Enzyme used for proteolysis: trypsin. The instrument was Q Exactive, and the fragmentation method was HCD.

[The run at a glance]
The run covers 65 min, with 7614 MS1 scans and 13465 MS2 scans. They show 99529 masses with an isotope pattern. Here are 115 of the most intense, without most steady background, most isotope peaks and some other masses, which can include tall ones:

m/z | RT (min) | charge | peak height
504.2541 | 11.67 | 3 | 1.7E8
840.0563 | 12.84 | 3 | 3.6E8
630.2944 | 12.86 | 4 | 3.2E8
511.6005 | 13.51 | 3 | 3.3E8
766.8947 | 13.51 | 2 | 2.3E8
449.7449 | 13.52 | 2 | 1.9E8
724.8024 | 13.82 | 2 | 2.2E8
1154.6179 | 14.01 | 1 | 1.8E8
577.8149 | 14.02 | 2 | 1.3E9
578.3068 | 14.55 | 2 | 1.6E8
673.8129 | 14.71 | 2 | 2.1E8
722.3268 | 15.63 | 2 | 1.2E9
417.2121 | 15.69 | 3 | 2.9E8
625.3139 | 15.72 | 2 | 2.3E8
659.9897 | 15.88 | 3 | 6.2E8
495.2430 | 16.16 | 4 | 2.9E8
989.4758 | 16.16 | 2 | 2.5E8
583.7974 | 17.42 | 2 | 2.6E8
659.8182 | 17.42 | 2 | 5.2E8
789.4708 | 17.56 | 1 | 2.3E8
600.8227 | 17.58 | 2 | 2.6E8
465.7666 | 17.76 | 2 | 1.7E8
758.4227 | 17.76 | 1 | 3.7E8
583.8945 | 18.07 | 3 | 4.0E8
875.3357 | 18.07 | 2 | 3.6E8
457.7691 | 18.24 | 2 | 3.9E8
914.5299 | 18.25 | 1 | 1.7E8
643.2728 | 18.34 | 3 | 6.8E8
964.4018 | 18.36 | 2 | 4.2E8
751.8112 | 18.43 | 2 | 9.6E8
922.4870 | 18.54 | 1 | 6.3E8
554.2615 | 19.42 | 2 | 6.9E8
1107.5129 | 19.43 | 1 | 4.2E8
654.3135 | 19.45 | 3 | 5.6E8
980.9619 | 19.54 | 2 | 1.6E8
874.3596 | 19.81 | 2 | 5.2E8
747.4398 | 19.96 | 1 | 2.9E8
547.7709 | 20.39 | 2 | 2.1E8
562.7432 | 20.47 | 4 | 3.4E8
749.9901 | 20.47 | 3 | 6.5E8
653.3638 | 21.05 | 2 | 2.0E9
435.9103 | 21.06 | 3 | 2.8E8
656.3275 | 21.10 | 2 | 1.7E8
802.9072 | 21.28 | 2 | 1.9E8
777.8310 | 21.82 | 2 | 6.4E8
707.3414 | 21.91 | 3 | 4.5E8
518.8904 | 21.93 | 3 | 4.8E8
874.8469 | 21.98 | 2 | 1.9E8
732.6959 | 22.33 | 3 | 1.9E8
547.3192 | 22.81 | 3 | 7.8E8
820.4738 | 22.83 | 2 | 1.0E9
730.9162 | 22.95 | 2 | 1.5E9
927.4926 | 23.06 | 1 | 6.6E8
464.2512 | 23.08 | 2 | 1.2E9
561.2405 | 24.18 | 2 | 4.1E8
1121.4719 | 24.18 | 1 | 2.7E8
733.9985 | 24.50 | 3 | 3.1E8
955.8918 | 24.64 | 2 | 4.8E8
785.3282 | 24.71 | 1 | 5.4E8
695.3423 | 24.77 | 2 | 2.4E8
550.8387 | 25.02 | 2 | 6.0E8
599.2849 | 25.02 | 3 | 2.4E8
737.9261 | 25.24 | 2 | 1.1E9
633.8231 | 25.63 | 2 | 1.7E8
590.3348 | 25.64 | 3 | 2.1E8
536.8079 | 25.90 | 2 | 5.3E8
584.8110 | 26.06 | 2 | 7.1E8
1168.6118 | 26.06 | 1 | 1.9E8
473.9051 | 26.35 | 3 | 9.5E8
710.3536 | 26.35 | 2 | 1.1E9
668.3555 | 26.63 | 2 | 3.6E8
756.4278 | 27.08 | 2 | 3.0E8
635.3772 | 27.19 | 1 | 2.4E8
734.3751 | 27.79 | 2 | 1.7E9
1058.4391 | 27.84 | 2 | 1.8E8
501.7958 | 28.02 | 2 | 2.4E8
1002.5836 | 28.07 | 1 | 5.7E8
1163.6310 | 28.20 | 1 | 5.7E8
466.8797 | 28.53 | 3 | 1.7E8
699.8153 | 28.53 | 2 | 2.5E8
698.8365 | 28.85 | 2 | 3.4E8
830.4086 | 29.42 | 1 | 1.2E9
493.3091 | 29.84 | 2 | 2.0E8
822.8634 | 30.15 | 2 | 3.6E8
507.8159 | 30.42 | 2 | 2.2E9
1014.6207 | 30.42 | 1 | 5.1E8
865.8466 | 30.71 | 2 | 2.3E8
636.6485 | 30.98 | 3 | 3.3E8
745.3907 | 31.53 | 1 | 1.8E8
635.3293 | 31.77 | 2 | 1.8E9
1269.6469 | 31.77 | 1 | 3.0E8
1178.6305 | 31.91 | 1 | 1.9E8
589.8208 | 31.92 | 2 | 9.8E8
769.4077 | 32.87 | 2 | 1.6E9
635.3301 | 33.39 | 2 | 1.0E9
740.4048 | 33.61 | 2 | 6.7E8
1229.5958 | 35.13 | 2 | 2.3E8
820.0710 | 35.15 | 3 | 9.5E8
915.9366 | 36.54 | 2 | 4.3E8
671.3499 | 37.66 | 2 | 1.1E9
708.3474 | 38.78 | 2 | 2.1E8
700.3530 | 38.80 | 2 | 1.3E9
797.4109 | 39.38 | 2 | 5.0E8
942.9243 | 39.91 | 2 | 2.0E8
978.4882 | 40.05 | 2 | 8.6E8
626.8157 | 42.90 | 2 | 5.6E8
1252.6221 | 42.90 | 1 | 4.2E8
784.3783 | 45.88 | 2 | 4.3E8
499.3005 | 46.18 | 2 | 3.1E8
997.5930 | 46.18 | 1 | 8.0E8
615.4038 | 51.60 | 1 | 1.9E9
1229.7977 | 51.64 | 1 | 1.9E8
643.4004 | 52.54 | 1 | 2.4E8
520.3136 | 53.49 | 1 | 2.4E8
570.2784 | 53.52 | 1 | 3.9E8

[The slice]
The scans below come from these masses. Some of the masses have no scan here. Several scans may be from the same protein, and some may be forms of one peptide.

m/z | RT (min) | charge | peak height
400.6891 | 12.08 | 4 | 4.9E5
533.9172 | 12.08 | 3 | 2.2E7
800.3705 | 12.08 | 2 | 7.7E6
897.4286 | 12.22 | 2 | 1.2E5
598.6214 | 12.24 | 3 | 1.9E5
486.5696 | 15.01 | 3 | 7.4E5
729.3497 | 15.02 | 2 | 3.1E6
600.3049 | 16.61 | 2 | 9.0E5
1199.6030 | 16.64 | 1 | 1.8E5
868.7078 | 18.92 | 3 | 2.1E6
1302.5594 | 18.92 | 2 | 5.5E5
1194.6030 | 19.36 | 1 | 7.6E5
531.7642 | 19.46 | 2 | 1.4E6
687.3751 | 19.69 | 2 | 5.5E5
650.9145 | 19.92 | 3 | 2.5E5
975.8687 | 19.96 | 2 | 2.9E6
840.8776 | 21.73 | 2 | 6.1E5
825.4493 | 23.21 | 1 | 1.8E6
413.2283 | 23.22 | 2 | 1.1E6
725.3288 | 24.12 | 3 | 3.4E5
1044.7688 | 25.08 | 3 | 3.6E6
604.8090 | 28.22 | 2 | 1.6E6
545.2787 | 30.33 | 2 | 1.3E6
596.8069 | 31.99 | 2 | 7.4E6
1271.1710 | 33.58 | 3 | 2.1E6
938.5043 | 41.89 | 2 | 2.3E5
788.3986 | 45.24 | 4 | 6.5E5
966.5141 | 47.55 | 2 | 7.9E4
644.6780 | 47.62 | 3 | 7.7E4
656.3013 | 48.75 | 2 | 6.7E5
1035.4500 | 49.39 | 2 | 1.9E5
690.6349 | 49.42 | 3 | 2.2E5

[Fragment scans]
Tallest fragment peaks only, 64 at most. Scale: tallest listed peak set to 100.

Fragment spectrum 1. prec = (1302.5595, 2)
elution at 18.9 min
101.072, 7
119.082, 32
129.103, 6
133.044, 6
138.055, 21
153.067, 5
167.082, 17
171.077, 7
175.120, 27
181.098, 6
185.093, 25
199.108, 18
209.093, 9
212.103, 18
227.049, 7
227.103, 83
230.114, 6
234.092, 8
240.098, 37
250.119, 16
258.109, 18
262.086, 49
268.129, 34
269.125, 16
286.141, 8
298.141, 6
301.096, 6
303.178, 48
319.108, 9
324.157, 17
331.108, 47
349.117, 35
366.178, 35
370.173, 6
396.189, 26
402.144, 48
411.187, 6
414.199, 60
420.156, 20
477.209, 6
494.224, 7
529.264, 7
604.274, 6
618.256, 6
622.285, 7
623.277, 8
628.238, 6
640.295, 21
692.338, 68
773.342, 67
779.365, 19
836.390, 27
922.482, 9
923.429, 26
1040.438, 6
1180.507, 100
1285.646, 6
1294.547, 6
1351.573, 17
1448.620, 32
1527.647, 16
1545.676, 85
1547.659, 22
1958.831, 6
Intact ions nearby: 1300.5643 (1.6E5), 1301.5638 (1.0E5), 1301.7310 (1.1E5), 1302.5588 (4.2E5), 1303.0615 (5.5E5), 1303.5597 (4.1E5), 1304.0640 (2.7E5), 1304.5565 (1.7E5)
Proposed sequence: TC[Carbamidomethyl]SAPEPSTQPPGNPC[Carbamidomethyl]SGSPYEQR
Est. probability: 99%
Matched peaks: Q immonium = 101.07; C(cam) immonium = 133.04; internal PS-H2O = 167.08; y1 = 175.12; internal PS = 185.09; internal PE-CO = 199.11; internal PE-H2O = 209.09; internal NP = 212.10; internal PE = 227.10; internal TQ = 230.11; a2 = 234.09; internal EQ-H2O = 240.10; internal EQ = 258.11; b2 = 262.09; internal PST-H2O = 268.13; internal PGN = 269.13; internal PST = 286.14; internal APE = 298.14; internal C[Carbamidomethyl]SA-H2O = 301.10; y2 = 303.18; internal C[Carbamidomethyl]SA = 319.11; internal PEP = 324.16; b3-H2O = 331.11; b3 = 349.12; internal PPGN = 366.18; b4-H2O = 402.14; internal PEPS = 411.19; internal PSTQ = 414.20; b4 = 420.16; b6-H2O = 628.24; internal PEPSTQ = 640.30; y5 = 692.34; y14++ = 773.34; y6 = 779.37; y7 = 836.39; y8 = 923.43; y10 = 1180.51; y11 = 1294.55; y12 = 1351.57; y13 = 1448.62; y14 = 1545.68

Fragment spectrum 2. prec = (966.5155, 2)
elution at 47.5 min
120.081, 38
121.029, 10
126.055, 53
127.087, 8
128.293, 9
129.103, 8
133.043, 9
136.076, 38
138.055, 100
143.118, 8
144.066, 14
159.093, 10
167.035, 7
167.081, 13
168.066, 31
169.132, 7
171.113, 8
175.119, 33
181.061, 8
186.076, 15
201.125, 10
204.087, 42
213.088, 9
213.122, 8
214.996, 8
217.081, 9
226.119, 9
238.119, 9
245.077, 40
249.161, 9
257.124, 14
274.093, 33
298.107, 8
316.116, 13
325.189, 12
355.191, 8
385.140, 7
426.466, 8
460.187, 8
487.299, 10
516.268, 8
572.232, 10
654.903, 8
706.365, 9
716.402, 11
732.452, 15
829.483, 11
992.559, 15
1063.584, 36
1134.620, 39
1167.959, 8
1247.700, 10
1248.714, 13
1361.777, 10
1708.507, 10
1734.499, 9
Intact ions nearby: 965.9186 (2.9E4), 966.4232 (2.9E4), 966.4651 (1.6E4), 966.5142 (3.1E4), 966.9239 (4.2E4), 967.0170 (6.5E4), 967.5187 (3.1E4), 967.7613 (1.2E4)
Proposed sequence: DEAANALLAAYITQAGLAR
Est. probability: 99%
Matched peaks: Y immonium = 136.08; y1 = 175.12; a2 = 217.08; b2 = 245.08; internal AAN = 257.12; b3-H2O = 298.11; b3 = 316.12; y5 = 487.30; b6 = 572.23; y7 = 716.40; y8 = 829.48; y9 = 992.56; y10 = 1063.58; y11 = 1134.62; y12 = 1247.70; y12 isotope = 1248.71

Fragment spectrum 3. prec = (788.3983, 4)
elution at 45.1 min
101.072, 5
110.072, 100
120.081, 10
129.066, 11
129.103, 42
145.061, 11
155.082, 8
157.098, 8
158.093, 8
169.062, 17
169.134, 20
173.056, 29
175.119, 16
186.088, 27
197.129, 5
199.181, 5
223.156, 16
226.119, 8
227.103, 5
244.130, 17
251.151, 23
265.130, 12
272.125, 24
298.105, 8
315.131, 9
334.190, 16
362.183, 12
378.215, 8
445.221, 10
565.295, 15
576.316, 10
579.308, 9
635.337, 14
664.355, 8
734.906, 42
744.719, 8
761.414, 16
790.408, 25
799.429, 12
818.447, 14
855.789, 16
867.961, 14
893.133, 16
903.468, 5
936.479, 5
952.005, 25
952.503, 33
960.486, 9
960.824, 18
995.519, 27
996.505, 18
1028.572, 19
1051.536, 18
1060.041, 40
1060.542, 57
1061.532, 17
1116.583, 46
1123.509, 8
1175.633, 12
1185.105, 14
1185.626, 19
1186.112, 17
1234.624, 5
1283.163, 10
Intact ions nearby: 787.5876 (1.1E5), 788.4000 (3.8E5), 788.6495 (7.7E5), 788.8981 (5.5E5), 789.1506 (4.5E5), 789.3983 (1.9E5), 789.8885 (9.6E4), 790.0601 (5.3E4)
Proposed sequence: DGVGQEPVHLESPAHEHRFPLGPVTSTTR
Est. probability: 99%
Matched peaks: Q immonium = 101.07; H immonium = 110.07; F immonium = 120.08; internal GV-CO = 129.10; a2 = 145.06; internal GP = 155.08; internal GV = 157.10; y1-NH3 = 158.09; internal PV-CO = 169.13; b2 = 173.06; y1 = 175.12; internal GQ = 186.09; internal PV = 197.13; internal HL-CO = 223.16; internal EP = 227.10; a3 = 244.13; internal HL = 251.15; b3 = 272.13; internal GQE = 315.13; internal PVH = 334.19; y5 = 565.30; internal PVHLE = 576.32; y6 = 664.36; y13++ = 734.91; y20+++ = 744.72; y7 = 761.41; y21+++ = 790.41; y14++ = 799.43; y8 = 818.45; y23+++ = 855.79; y15++ = 867.96; y16++ = 903.47; y17++ = 952.01; y17++ isotope = 952.50; y26+++ = 960.49; y26+++ isotope = 960.82; y18++ = 995.52; y10 = 1028.57; y19-NH3++ = 1051.54; y19++ = 1060.04; y19++ isotope = 1060.54; y20++ = 1116.58; y11 = 1175.63; y21++ = 1185.11; y22++ = 1234.62; y23++ = 1283.16

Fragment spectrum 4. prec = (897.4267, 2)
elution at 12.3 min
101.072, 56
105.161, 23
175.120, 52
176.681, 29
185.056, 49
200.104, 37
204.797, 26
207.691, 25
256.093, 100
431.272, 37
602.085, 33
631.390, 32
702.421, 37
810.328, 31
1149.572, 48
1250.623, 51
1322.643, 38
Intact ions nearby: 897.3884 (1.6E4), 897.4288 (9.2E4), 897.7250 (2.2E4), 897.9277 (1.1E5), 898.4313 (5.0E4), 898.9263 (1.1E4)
Proposed sequence: DSAQAATGEC[Carbamidomethyl]TATVAK[Carbamidomethyl]R
Est. probability: 40%
Matched peaks: Q immonium = 101.07; y1 = 175.12; b2-H2O = 185.06; internal AQ = 200.10; b3-H2O = 256.09; y3 = 431.27; y5 = 631.39; y6 = 702.42; y10 = 1149.57; y11 = 1250.62

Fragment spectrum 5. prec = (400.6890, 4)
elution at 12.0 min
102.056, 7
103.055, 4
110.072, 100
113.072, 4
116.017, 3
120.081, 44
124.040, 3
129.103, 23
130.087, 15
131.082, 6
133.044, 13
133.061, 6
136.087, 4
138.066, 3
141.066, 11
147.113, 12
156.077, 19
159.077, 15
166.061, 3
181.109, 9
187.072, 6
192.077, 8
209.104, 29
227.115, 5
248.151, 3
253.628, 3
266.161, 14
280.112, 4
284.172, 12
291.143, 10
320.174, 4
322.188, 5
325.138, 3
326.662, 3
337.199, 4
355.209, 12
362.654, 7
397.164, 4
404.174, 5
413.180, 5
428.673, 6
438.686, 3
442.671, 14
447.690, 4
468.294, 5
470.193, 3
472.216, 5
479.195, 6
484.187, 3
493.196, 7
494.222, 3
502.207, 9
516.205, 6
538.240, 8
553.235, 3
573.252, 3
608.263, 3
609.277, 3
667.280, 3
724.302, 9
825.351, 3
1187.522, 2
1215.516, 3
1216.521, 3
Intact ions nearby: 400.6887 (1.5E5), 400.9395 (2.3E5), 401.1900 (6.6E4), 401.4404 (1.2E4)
Proposed sequence: TGEERHDC[Carbamidomethyl]FLAHK
Est. probability: 99%
Matched peaks: E immonium = 102.06; H immonium = 110.07; F immonium = 120.08; y1-H2O = 129.10; y1-NH3 = 130.09; a2 = 131.08; C(cam) immonium = 133.04; b2-H2O = 141.07; y1 = 147.11; b2 = 159.08; internal AH-CO = 181.11; internal GE = 187.07; internal AH = 209.10; y2-H2O = 266.16; y2 = 284.17; internal LAH = 322.19; y3-H2O = 337.20; y3 = 355.21; b7-H2O++ = 404.17; b7++ = 413.18; y4 = 468.29; internal GEER = 472.22; b8-H2O++ = 484.19; b8++ = 493.20; internal ERHD = 538.24; b7 = 825.35

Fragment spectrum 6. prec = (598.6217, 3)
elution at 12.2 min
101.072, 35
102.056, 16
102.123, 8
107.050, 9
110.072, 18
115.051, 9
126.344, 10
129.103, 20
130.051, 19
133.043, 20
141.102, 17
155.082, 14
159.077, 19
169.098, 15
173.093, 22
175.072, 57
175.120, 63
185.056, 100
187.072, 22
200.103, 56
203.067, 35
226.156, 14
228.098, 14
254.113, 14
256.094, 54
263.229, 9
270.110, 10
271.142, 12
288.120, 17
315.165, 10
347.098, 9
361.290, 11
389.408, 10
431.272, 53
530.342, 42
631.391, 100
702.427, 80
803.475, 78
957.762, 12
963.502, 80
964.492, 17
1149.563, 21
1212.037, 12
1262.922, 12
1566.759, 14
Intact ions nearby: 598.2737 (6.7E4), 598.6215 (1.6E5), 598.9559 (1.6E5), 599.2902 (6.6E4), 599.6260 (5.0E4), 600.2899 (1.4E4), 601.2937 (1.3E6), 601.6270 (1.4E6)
Proposed sequence: DSAQAATGEC[Carbamidomethyl]TATVAK[Carbamidomethyl]R
Est. probability: 75%
Matched peaks: Q immonium = 101.07; E immonium = 102.06; C(cam) immonium = 133.04; internal AT-H2O = 155.08; internal SA = 159.08; internal AT = 173.09; a2 = 175.07; y1 = 175.12; b2-H2O = 185.06; internal GE = 187.07; internal AQ = 200.10; b2 = 203.07; b3-H2O = 256.09; internal TGE-H2O = 270.11; internal AQA = 271.14; internal TGE = 288.12; y3 = 431.27; y4 = 530.34; y5 = 631.39; y6 = 702.43; y7 = 803.48; y8 = 963.50; y10 = 1149.56

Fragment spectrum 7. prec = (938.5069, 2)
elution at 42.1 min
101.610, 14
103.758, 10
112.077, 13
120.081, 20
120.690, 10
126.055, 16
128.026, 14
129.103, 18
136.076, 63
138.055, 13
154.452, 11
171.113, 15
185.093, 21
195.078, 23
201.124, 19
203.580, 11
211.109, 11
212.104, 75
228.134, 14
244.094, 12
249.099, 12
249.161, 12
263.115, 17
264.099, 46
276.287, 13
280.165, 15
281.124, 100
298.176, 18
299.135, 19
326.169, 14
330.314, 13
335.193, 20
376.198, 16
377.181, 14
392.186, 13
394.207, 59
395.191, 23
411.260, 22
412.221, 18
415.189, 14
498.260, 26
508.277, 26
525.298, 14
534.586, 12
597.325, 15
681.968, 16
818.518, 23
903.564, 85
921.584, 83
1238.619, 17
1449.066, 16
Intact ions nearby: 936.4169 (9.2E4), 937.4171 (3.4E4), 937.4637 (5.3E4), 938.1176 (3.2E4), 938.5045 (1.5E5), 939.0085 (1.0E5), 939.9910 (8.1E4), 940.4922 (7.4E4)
Proposed sequence: NPSLLLGAVDGIEVYSTK
Est. probability: 90%
Matched peaks: y1-H2O = 129.10; Y immonium = 136.08; internal LG = 171.11; internal PS = 185.09; b2-NH3 = 195.08; internal SL = 201.12; b2 = 212.10; internal GAV = 228.13; internal PSL-H2O = 280.17; b3-H2O = 281.12; internal PSL = 298.18; b3 = 299.14; y3 = 335.19; b4-H2O = 394.21; b4-NH3 = 395.19; internal PSLL = 411.26; b4 = 412.22; y4 = 498.26; b5-NH3 = 508.28; b5 = 525.30; y5 = 597.33; y12 = 1238.62

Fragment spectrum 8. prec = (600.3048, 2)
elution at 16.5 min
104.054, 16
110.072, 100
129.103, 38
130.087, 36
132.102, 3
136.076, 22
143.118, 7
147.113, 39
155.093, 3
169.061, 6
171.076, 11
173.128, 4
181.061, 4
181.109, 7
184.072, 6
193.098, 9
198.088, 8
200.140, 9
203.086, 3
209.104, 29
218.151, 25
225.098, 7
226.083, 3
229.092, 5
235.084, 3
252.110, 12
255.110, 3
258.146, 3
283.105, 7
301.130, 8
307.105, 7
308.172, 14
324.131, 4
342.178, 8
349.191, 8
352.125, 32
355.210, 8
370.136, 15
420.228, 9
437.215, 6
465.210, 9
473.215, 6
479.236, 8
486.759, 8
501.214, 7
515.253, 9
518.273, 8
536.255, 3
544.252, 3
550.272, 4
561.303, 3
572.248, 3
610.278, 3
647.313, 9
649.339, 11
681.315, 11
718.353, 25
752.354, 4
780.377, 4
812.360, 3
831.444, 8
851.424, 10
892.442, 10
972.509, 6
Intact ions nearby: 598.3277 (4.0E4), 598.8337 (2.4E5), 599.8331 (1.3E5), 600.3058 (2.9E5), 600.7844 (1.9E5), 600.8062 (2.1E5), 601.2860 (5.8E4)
Proposed sequence: VAHNNLMAMAK
Est. probability: 99%
Matched peaks: M immonium = 104.05; H immonium = 110.07; y1-H2O = 129.10; y1-NH3 = 130.09; a2 = 143.12; y1 = 147.11; internal AH-CO = 181.11; y2-H2O = 200.14; internal MA = 203.09; internal AH = 209.10; y2 = 218.15; internal NN = 229.09; internal HN = 252.11; b3 = 308.17; internal NNL = 342.18; y3 = 349.19; y4 = 420.23; internal NNLM = 473.22; internal HNNL = 479.24; y9++ = 515.25; b5 = 536.26; b6 = 649.34; b7 = 780.38; b8 = 851.42; y8 = 892.44

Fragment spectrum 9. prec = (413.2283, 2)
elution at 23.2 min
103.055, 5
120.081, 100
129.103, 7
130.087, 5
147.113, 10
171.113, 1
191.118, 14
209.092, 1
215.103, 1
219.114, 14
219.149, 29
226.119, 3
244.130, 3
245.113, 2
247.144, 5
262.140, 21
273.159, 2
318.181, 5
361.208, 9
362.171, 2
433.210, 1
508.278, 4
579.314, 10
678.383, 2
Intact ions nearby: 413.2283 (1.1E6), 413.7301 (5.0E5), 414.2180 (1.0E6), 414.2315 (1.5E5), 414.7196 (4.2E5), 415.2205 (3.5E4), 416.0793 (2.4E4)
Proposed sequence: FVGFLDK
Est. probability: 99%
Matched peaks: F immonium = 120.08; y1-H2O = 129.10; y1-NH3 = 130.09; y1 = 147.11; a2 = 219.15; y2-H2O = 244.13; y2-NH3 = 245.11; b2 = 247.14; y2 = 262.14; internal GFL = 318.18; internal GFLD = 433.21; y5 = 579.31; y6 = 678.38

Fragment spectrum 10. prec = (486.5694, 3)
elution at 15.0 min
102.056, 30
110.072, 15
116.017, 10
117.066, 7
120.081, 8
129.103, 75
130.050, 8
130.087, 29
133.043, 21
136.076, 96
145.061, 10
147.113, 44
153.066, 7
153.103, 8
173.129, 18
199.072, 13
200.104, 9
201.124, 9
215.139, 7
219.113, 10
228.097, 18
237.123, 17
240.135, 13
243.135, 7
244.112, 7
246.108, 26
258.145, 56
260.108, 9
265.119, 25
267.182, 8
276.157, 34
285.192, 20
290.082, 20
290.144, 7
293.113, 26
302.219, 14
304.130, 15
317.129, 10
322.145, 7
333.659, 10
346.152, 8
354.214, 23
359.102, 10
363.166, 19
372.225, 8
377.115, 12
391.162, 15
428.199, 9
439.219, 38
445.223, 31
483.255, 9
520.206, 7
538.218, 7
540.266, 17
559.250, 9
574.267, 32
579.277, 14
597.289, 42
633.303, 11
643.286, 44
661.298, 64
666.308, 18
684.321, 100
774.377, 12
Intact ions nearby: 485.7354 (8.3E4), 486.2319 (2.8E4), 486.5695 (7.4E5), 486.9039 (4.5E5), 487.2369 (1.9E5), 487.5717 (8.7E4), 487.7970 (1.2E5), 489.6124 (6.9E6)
Proposed sequence: KGVC[Carbamidomethyl]ESISGTYEK
Est. probability: 99%
Matched peaks: E immonium = 102.06; internal SG-CO = 117.07; y1-H2O = 129.10; y1-NH3 = 130.09; C(cam) immonium = 133.04; Y immonium = 136.08; internal SG = 145.06; y1 = 147.11; internal SI-CO = 173.13; internal SI = 201.12; internal SGT-H2O = 228.10; internal TY-CO = 237.12; internal SGT = 246.11; y2-H2O = 258.15; internal VC[Carbamidomethyl] = 260.11; internal TY = 265.12; b3-H2O = 267.18; y2 = 276.16; b3 = 285.19; internal C[Carbamidomethyl]E = 290.08; y5-H2O++ = 290.14; internal YE = 293.11; internal GVC[Carbamidomethyl] = 317.13; b6-H2O++ = 322.15; y6-H2O++ = 333.66; internal C[Carbamidomethyl]ES-H2O = 359.10; internal C[Carbamidomethyl]ES = 377.12; b4-NH3 = 428.20; y3 = 439.22; b4 = 445.22; y4 = 540.27; b5 = 574.27; y5-H2O = 579.28; y5 = 597.29; a6 = 633.30; b6-H2O = 643.29; b6 = 661.30; y6-H2O = 666.31; y6 = 684.32; b7 = 774.38

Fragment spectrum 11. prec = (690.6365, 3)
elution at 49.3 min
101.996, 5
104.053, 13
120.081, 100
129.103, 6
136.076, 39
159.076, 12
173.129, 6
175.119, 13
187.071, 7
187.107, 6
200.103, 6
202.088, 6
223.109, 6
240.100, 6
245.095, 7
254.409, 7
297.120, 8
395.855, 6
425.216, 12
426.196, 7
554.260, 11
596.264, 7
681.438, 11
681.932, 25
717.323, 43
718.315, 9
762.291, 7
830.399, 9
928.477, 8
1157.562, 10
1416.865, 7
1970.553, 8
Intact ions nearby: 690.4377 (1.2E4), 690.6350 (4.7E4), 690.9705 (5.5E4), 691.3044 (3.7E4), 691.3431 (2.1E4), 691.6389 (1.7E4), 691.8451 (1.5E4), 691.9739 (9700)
Proposed sequence: DADQANFMAEFLYEYSR
Est. probability: 90%
Matched peaks: M immonium = 104.05; F immonium = 120.08; Y immonium = 136.08; a2 = 159.08; y1 = 175.12; b2 = 187.07; internal QA = 200.10; y3 = 425.22; y4 = 554.26; y5 = 717.32; b7 = 762.29; y6 = 830.40

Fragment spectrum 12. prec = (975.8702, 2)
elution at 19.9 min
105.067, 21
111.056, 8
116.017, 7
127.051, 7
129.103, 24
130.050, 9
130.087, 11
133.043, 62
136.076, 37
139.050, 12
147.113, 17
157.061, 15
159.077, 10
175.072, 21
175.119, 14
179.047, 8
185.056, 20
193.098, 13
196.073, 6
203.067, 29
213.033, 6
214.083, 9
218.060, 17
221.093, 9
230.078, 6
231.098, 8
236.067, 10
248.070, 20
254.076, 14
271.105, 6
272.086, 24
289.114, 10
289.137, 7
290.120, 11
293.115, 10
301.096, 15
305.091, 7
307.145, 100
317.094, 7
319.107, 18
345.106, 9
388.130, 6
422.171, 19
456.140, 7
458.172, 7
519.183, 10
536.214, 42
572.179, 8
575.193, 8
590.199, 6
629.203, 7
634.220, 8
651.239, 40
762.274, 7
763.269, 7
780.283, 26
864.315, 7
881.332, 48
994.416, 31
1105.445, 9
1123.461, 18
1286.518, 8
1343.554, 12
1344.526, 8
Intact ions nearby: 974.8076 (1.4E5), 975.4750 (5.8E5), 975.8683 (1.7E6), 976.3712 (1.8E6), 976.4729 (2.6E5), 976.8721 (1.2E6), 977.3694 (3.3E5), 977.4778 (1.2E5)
Proposed sequence: DSSC[Carbamidomethyl]GTGYELTEDNDC[Carbamidomethyl]K
Est. probability: 99%
Matched peaks: y1-H2O = 129.10; y1-NH3 = 130.09; C(cam) immonium = 133.04; Y immonium = 136.08; y1 = 147.11; internal GT = 159.08; a2 = 175.07; b2-H2O = 185.06; internal GY-CO = 193.10; b2 = 203.07; internal C[Carbamidomethyl]G = 218.06; internal GY = 221.09; internal DN = 230.08; internal TE = 231.10; internal SC[Carbamidomethyl] = 248.07; b3-H2O = 272.09; y2-NH3 = 290.12; internal YE = 293.12; internal C[Carbamidomethyl]GT-H2O = 301.10; internal SC[Carbamidomethyl]G = 305.09; y2 = 307.15; internal C[Carbamidomethyl]GT = 319.11; internal DND = 345.11; y3 = 422.17; y4-NH3 = 519.18; y4 = 536.21; y5-NH3 = 634.22; y5 = 651.24; y6-H2O = 762.27; y6 = 780.28; y7 = 881.33; y8 = 994.42; y9-H2O = 1105.45; y9 = 1123.46; y10 = 1286.52; y11 = 1343.55

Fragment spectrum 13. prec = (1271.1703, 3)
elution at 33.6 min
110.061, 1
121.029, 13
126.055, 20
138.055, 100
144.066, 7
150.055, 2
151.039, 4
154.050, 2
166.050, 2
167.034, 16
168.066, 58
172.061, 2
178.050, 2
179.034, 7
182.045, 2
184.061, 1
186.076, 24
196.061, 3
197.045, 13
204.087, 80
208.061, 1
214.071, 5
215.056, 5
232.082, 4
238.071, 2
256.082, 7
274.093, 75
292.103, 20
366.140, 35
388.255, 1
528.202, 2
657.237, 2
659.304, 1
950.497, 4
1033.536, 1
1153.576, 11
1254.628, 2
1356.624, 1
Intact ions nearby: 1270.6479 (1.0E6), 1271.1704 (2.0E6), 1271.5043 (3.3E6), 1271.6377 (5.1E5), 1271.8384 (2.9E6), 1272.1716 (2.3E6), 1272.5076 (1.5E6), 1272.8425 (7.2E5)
Proposed sequence: no reliable match

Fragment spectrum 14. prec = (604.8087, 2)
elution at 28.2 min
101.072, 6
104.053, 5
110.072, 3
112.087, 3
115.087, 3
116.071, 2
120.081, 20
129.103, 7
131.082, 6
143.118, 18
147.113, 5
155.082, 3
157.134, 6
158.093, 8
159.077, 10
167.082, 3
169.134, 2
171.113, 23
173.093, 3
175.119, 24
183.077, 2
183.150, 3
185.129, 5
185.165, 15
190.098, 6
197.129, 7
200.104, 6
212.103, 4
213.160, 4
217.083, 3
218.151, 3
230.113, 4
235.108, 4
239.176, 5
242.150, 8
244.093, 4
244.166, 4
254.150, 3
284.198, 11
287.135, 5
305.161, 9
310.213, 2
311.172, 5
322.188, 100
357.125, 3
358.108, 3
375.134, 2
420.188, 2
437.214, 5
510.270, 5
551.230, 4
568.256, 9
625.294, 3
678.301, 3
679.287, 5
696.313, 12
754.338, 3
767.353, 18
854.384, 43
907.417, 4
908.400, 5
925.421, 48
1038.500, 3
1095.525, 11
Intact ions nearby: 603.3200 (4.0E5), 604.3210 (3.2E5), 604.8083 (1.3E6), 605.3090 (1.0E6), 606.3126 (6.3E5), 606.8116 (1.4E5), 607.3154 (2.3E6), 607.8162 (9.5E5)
Proposed sequence: LGIASAQMDFR
Est. probability: 99%
Matched peaks: Q immonium = 101.07; M immonium = 104.05; R-NH3 immonium = 112.09; F immonium = 120.08; internal AS-CO = 131.08; a2 = 143.12; internal IA-CO = 157.13; y1-NH3 = 158.09; internal AS = 159.08; b2 = 171.11; y1 = 175.12; internal IA = 185.13; internal AQ = 200.10; internal ASA-H2O = 212.10; internal ASA = 230.11; internal GIA = 242.15; b3 = 284.20; internal SAQ = 287.14; y2-NH3 = 305.16; y2 = 322.19; internal QMD = 375.13; y3-NH3 = 420.19; y3 = 437.21; y4-NH3 = 551.23; y4 = 568.26; y5-H2O = 678.30; y5-NH3 = 679.29; y5 = 696.31; y6 = 767.35; y7 = 854.38; y8-H2O = 907.42; y8-NH3 = 908.40; y8 = 925.42; y9 = 1038.50; y10 = 1095.53

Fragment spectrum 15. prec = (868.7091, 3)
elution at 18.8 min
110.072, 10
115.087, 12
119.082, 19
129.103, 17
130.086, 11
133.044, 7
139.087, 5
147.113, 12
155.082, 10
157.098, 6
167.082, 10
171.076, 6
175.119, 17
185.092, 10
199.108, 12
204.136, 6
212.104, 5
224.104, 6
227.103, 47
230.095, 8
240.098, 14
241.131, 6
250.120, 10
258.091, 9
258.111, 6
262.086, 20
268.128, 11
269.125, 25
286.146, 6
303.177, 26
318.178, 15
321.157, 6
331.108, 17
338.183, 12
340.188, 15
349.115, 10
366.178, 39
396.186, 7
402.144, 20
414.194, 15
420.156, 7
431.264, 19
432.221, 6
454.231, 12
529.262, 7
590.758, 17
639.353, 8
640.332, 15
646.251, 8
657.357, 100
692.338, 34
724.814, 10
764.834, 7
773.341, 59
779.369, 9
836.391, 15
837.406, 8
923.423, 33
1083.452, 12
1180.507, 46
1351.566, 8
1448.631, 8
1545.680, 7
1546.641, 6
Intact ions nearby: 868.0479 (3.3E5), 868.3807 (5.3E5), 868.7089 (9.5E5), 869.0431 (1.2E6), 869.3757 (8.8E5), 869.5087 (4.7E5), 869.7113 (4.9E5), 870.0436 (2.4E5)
The same neutral mass as scan 1, at another charge and at about the same time. The peaks in common include that scan's y6, y7, y8, y10, y12, y13, y14 and y14++.
Proposed sequence: TC[Carbamidomethyl]SAPEPSTQPPGNPC[Carbamidomethyl]SGSPYEQR
Est. probability: 99%
Matched peaks: C(cam) immonium = 133.04; internal PG = 155.08; internal PS-CO = 157.10; internal PS-H2O = 167.08; y1 = 175.12; internal PS = 185.09; internal PE-CO = 199.11; internal NP = 212.10; internal PE = 227.10; internal PC[Carbamidomethyl]-CO = 230.10; internal EQ-H2O = 240.10; internal PC[Carbamidomethyl] = 258.09; internal EQ = 258.11; b2 = 262.09; internal PGN = 269.13; y2 = 303.18; b3-H2O = 331.11; b3 = 349.12; internal PPGN = 366.18; b4-H2O = 402.14; b4 = 420.16; y3 = 432.22; y10++ = 590.76; b6 = 646.25; y5 = 692.34; y13++ = 724.81; y14-NH3++ = 764.83; y14++ = 773.34; y6 = 779.37; y7 = 836.39; y8 = 923.42; y9 = 1083.45; y10 = 1180.51; y12 = 1351.57; y13 = 1448.63; y14 = 1545.68

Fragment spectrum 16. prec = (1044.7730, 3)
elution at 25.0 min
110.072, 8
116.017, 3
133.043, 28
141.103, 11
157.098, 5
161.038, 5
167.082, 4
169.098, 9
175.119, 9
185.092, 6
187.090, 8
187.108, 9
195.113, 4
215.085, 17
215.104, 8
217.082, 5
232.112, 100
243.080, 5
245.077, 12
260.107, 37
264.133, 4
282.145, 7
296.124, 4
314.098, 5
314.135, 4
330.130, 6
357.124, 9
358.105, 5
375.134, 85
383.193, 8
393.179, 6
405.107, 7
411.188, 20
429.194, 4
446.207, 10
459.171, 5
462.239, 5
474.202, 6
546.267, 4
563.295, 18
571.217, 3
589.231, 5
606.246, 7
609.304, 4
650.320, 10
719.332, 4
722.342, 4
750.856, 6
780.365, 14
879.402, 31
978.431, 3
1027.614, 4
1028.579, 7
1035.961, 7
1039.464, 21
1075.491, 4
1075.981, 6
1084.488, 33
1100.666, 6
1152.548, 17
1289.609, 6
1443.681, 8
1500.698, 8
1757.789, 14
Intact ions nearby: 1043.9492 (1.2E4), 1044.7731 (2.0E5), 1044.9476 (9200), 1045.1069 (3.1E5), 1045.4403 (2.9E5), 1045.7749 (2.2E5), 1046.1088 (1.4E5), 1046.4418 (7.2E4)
Proposed sequence: unknown

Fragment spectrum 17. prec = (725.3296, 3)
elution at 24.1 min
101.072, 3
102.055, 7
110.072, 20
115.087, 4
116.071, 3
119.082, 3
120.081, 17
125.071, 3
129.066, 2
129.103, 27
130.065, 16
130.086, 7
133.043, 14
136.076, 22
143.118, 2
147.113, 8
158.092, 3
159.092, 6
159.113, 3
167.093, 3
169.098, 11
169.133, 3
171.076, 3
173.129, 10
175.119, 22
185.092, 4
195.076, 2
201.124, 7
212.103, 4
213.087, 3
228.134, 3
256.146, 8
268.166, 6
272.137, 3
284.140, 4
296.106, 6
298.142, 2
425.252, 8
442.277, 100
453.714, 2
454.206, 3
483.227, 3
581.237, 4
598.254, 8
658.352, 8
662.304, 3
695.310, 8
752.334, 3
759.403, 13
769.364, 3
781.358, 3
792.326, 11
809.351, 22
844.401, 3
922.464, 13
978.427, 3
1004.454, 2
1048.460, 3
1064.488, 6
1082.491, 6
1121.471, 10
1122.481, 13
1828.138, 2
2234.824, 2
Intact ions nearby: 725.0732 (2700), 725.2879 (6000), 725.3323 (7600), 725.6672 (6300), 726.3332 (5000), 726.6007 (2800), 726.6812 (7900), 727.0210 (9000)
Proposed sequence: NPDRDPGGPWC[Carbamidomethyl]YTTDPAVR
Est. probability: 99%
Matched peaks: C(cam) immonium = 133.04; Y immonium = 136.08; y1-NH3 = 158.09; W immonium = 159.09; internal PA = 169.10; y1 = 175.12; internal PD-CO = 185.09; b2-NH3 = 195.08; b2 = 212.10; internal PD = 213.09; internal PW-CO = 256.15; internal PAV = 268.17; internal DR = 272.14; internal PW = 284.14; y4-NH3 = 425.25; y4 = 442.28; b9++ = 453.71; b4 = 483.23; b5-NH3 = 581.24; b5 = 598.25; y6 = 658.35; b6 = 695.31; b7 = 752.33; y7 = 759.40; a8 = 781.36; b8-NH3 = 792.33; b8 = 809.35; y8 = 922.46; y9-H2O = 1064.49; y9 = 1082.49

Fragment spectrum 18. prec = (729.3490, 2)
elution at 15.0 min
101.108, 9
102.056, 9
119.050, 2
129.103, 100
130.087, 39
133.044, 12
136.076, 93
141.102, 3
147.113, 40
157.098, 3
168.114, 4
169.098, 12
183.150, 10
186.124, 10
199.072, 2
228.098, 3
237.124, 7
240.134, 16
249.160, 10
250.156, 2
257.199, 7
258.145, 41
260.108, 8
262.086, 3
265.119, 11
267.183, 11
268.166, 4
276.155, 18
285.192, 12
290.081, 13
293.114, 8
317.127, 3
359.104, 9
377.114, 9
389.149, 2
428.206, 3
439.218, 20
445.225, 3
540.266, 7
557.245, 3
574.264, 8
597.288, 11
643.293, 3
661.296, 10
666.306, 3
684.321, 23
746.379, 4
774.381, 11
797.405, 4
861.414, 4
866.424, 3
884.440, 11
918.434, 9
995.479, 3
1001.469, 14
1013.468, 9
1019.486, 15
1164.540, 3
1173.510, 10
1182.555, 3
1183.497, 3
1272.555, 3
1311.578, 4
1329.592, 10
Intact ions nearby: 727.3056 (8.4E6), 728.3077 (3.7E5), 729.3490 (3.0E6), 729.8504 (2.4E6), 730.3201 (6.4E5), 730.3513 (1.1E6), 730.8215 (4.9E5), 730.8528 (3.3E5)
The same neutral mass as scan 10, in a different charge state and at about the same time. The peaks in common include that scan's b6, b7, y1, y2, y3, y4, y5 and y6.
Proposed sequence: KGVC[Carbamidomethyl]ESISGTYEK
Est. probability: 99%
Matched peaks: a1 = 101.11; E immonium = 102.06; y1-H2O = 129.10; y1-NH3 = 130.09; C(cam) immonium = 133.04; Y immonium = 136.08; y1 = 147.11; internal GV = 157.10; b2-H2O = 168.11; b2-NH3 = 169.10; b2 = 186.12; internal TY-CO = 237.12; a3 = 257.20; y2-H2O = 258.15; internal VC[Carbamidomethyl] = 260.11; internal C[Carbamidomethyl]E-CO = 262.09; internal TY = 265.12; b3-H2O = 267.18; b3-NH3 = 268.17; y2 = 276.16; b3 = 285.19; internal C[Carbamidomethyl]E = 290.08; internal YE = 293.11; internal GVC[Carbamidomethyl] = 317.13; internal C[Carbamidomethyl]ES-H2O = 359.10; internal C[Carbamidomethyl]ES = 377.11; internal VC[Carbamidomethyl]E = 389.15; y3 = 439.22; b4 = 445.23; y4 = 540.27; b5-NH3 = 557.25; b5 = 574.26; y5 = 597.29; b6-H2O = 643.29; b6 = 661.30; y6-H2O = 666.31; y6 = 684.32; b7 = 774.38; y7 = 797.41; b8 = 861.41; y8-H2O = 866.42; y8 = 884.44; b9 = 918.43; y9-H2O = 995.48; b10-H2O = 1001.47; y9 = 1013.47; b10 = 1019.49; b11-H2O = 1164.54; y10 = 1173.51; b11 = 1182.56; b12 = 1311.58; y12 = 1329.59

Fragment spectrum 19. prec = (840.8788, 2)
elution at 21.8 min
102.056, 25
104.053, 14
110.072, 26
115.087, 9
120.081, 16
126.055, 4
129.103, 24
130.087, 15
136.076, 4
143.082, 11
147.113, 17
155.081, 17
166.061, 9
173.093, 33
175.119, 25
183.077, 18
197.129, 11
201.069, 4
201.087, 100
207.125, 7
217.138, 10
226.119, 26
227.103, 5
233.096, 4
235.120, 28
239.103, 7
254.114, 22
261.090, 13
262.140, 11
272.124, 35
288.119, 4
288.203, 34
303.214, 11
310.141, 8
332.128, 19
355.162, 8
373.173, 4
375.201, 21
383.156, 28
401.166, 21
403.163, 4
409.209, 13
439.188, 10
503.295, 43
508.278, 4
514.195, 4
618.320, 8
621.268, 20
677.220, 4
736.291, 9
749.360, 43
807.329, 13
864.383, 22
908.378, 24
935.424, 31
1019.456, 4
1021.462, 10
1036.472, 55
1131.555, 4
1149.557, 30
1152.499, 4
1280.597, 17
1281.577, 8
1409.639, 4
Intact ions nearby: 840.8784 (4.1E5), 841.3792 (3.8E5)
Proposed sequence: EAAEMLTADMDAERK
Est. probability: 99%
Matched peaks: a1 = 102.06; M immonium = 104.05; internal AA-CO = 115.09; y1-H2O = 129.10; y1-NH3 = 130.09; internal AA = 143.08; y1 = 147.11; a2 = 173.09; b2-H2O = 183.08; b2 = 201.09; internal EM-CO = 233.10; b3-H2O = 254.11; internal EM = 261.09; b3 = 272.12; internal TAD = 288.12; y2 = 303.21; internal AEM = 332.13; a4 = 373.17; b4-H2O = 383.16; b4 = 401.17; internal AAEM = 403.16; y4 = 503.30; b5-H2O = 514.20; y5 = 618.32; y6 = 749.36; y7 = 864.38; y8 = 935.42; y9 = 1036.47; y10-H2O = 1131.56; y10 = 1149.56; y11 = 1280.60; y12 = 1409.64

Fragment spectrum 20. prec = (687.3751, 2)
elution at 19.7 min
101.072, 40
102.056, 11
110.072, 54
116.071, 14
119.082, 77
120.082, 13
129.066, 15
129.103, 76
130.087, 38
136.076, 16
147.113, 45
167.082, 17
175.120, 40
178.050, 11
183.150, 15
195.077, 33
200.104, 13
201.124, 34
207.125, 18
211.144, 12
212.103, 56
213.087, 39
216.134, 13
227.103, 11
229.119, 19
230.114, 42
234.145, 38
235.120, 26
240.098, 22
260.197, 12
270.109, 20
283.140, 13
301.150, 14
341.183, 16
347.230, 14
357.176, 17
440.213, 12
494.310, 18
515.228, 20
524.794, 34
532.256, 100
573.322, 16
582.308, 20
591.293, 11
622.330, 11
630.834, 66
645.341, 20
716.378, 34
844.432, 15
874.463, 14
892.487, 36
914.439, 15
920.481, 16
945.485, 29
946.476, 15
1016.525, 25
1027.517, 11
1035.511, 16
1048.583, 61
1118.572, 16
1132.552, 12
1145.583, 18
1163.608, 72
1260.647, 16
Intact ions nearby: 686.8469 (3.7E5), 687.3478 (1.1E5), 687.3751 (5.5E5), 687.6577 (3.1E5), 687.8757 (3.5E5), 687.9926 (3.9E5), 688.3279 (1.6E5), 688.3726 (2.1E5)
Proposed sequence: IPN[Deamidated]GVYRPELSK
Est. probability: 99%
Matched peaks: E immonium = 102.06; y1-H2O = 129.10; y1-NH3 = 130.09; Y immonium = 136.08; y1 = 147.11; a2 = 183.15; b2 = 211.14; y2-H2O = 216.13; y2 = 234.15; internal PN[Deamidated]G = 270.11; y3 = 347.23; y9++ = 524.79; y5 = 573.32; y10++ = 582.31; y11-NH3++ = 622.33; y11++ = 630.83; y7 = 892.49; b9 = 1027.52; y9 = 1048.58; y10-H2O = 1145.58; y10 = 1163.61; y11 = 1260.65

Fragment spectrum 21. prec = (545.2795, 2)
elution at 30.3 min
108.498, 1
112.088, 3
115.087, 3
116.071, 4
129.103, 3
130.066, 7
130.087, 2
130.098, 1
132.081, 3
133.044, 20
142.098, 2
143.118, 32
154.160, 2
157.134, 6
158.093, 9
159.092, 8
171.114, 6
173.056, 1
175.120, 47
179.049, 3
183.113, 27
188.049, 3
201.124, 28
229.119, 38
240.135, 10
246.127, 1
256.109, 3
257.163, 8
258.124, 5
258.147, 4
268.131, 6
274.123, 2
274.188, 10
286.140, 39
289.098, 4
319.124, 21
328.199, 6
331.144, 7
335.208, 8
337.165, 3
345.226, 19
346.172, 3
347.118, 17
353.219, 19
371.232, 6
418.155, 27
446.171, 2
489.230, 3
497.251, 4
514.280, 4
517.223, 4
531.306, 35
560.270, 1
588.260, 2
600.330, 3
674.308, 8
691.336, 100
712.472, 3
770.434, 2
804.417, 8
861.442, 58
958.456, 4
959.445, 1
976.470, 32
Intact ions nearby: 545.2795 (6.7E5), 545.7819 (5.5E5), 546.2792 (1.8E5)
Proposed sequence: LDGIC[Carbamidomethyl]WAVR
Est. probability: 99%
Matched peaks: R-NH3 immonium = 112.09; C(cam) immonium = 133.04; internal GI-CO = 143.12; y1-NH3 = 158.09; W immonium = 159.09; internal GI = 171.11; internal DG = 173.06; y1 = 175.12; a2 = 201.12; b2 = 229.12; internal IC[Carbamidomethyl]-CO = 246.13; y2-NH3 = 257.16; internal WA = 258.12; a3 = 258.15; b3-H2O = 268.13; internal IC[Carbamidomethyl] = 274.12; y2 = 274.19; b3 = 286.14; internal C[Carbamidomethyl]W-CO = 319.12; y3-NH3 = 328.20; internal GIC[Carbamidomethyl] = 331.14; y3 = 345.23; y5++ = 346.17; internal C[Carbamidomethyl]W = 347.12; internal C[Carbamidomethyl]WA = 418.16; internal DGIC[Carbamidomethyl] = 446.17; y4-NH3 = 514.28; internal GIC[Carbamidomethyl]W = 517.22; y4 = 531.31; y5-NH3 = 674.31; y5 = 691.34; y6 = 804.42; y7 = 861.44; y8-H2O = 958.46; y8-NH3 = 959.45; y8 = 976.47

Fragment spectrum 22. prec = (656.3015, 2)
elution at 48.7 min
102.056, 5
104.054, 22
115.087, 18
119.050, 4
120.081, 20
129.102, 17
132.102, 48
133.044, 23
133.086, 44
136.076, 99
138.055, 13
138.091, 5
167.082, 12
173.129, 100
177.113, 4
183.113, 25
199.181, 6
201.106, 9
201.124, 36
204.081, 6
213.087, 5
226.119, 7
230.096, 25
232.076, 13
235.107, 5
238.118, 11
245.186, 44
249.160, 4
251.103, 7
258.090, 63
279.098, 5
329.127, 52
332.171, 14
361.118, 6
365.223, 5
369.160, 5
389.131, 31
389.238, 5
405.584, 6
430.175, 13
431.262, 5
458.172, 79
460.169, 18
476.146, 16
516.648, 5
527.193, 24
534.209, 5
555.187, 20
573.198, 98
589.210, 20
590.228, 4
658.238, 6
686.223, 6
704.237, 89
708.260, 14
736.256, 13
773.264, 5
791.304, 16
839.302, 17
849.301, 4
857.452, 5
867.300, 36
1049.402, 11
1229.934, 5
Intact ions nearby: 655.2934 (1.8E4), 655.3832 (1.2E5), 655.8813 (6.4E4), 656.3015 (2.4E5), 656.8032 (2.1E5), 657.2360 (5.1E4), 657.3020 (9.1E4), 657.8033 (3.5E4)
Proposed sequence: MPC[Carbamidomethyl]AEDYLSLI
Est. probability: 99%
Matched peaks: E immonium = 102.06; M immonium = 104.05; y1 = 132.10; C(cam) immonium = 133.04; Y immonium = 136.08; a2 = 201.11; y2 = 245.19; internal PC[Carbamidomethyl]A = 329.13; internal C[Carbamidomethyl]AE = 361.12; b3 = 389.13; internal PC[Carbamidomethyl]AE = 458.17; b4 = 460.17; internal C[Carbamidomethyl]AED = 476.15; internal PC[Carbamidomethyl]AED = 573.20; b5 = 589.21; b6-H2O = 686.22; b6 = 704.24; internal PC[Carbamidomethyl]AEDY = 736.26; a7 = 839.30; b7 = 867.30; b9-H2O = 1049.40

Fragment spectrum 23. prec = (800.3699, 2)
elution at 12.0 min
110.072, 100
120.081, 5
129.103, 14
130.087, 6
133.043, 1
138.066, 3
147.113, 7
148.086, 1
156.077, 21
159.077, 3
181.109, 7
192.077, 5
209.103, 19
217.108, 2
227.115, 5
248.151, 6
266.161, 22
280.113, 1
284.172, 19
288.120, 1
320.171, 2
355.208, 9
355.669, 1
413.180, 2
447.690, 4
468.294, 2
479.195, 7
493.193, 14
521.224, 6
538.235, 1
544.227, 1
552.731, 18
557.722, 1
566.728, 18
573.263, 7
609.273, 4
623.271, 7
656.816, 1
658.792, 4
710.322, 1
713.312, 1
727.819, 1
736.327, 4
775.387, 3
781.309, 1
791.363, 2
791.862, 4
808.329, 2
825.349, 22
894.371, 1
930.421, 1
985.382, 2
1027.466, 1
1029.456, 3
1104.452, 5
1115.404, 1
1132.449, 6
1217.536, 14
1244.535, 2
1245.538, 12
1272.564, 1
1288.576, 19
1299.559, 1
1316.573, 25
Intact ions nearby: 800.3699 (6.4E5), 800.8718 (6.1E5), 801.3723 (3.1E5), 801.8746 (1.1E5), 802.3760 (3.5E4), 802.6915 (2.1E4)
The same neutral mass as scan 5, in a different charge state and at about the same time. Recurring here: scan 5's b2, b7, b7++, b8++, y1, y2, y3 and y4.
Proposed sequence: TGEERHDC[Carbamidomethyl]FLAHK
Est. probability: 99%
Matched peaks: H immonium = 110.07; F immonium = 120.08; y1-H2O = 129.10; y1-NH3 = 130.09; C(cam) immonium = 133.04; y1 = 147.11; b2 = 159.08; internal AH-CO = 181.11; internal AH = 209.10; y2-H2O = 266.16; y2 = 284.17; b3 = 288.12; y3 = 355.21; b6++ = 355.67; b7++ = 413.18; y4 = 468.29; b8++ = 493.19; internal ERHD = 538.24; b9-H2O++ = 557.72; b9++ = 566.73; b5 = 573.26; b10++ = 623.27; y10++ = 656.82; b11++ = 658.79; b6 = 710.32; y6 = 775.39; precursor-H2O++ = 791.36; precursor-NH3++ = 791.86; b7-NH3 = 808.33; b7 = 825.35; b8 = 985.38; a9 = 1104.45; b9 = 1132.45; a10 = 1217.54; b10 = 1245.54; a11 = 1288.58; b11 = 1316.57

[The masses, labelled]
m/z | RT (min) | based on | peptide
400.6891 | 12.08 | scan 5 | TGEERHDC[Carbamidomethyl]FLAHK
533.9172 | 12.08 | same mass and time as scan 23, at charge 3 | TGEERHDC[Carbamidomethyl]FLAHK
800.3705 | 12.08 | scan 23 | TGEERHDC[Carbamidomethyl]FLAHK
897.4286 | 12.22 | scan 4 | DSAQAATGEC[Carbamidomethyl]TATVAK[Carbamidomethyl]R (only a guess)
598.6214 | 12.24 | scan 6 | DSAQAATGEC[Carbamidomethyl]TATVAK[Carbamidomethyl]R (uncertain)
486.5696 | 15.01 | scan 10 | KGVC[Carbamidomethyl]ESISGTYEK
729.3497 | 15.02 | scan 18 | KGVC[Carbamidomethyl]ESISGTYEK
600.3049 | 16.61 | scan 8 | VAHNNLMAMAK
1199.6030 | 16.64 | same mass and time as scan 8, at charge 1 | VAHNNLMAMAK
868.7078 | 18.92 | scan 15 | TC[Carbamidomethyl]SAPEPSTQPPGNPC[Carbamidomethyl]SGSPYEQR
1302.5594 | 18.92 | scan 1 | TC[Carbamidomethyl]SAPEPSTQPPGNPC[Carbamidomethyl]SGSPYEQR
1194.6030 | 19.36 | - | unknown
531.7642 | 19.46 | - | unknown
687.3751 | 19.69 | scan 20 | IPN[Deamidated]GVYRPELSK
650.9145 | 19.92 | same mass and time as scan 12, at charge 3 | DSSC[Carbamidomethyl]GTGYELTEDNDC[Carbamidomethyl]K
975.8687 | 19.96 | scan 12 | DSSC[Carbamidomethyl]GTGYELTEDNDC[Carbamidomethyl]K
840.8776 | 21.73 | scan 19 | EAAEMLTADMDAERK
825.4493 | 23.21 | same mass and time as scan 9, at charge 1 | FVGFLDK
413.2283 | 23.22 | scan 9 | FVGFLDK
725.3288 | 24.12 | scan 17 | NPDRDPGGPWC[Carbamidomethyl]YTTDPAVR
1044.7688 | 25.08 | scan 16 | unknown
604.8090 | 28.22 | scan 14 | LGIASAQMDFR
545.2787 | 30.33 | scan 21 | LDGIC[Carbamidomethyl]WAVR
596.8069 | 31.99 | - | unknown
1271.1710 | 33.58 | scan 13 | unknown
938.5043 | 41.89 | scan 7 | NPSLLLGAVDGIEVYSTK
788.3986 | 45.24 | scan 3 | DGVGQEPVHLESPAHEHRFPLGPVTSTTR
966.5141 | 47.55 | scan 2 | DEAANALLAAYITQAGLAR
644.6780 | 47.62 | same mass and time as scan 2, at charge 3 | DEAANALLAAYITQAGLAR
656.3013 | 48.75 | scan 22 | MPC[Carbamidomethyl]AEDYLSLI
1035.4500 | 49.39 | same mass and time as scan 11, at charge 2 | DADQANFMAEFLYEYSR
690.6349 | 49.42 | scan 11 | DADQANFMAEFLYEYSR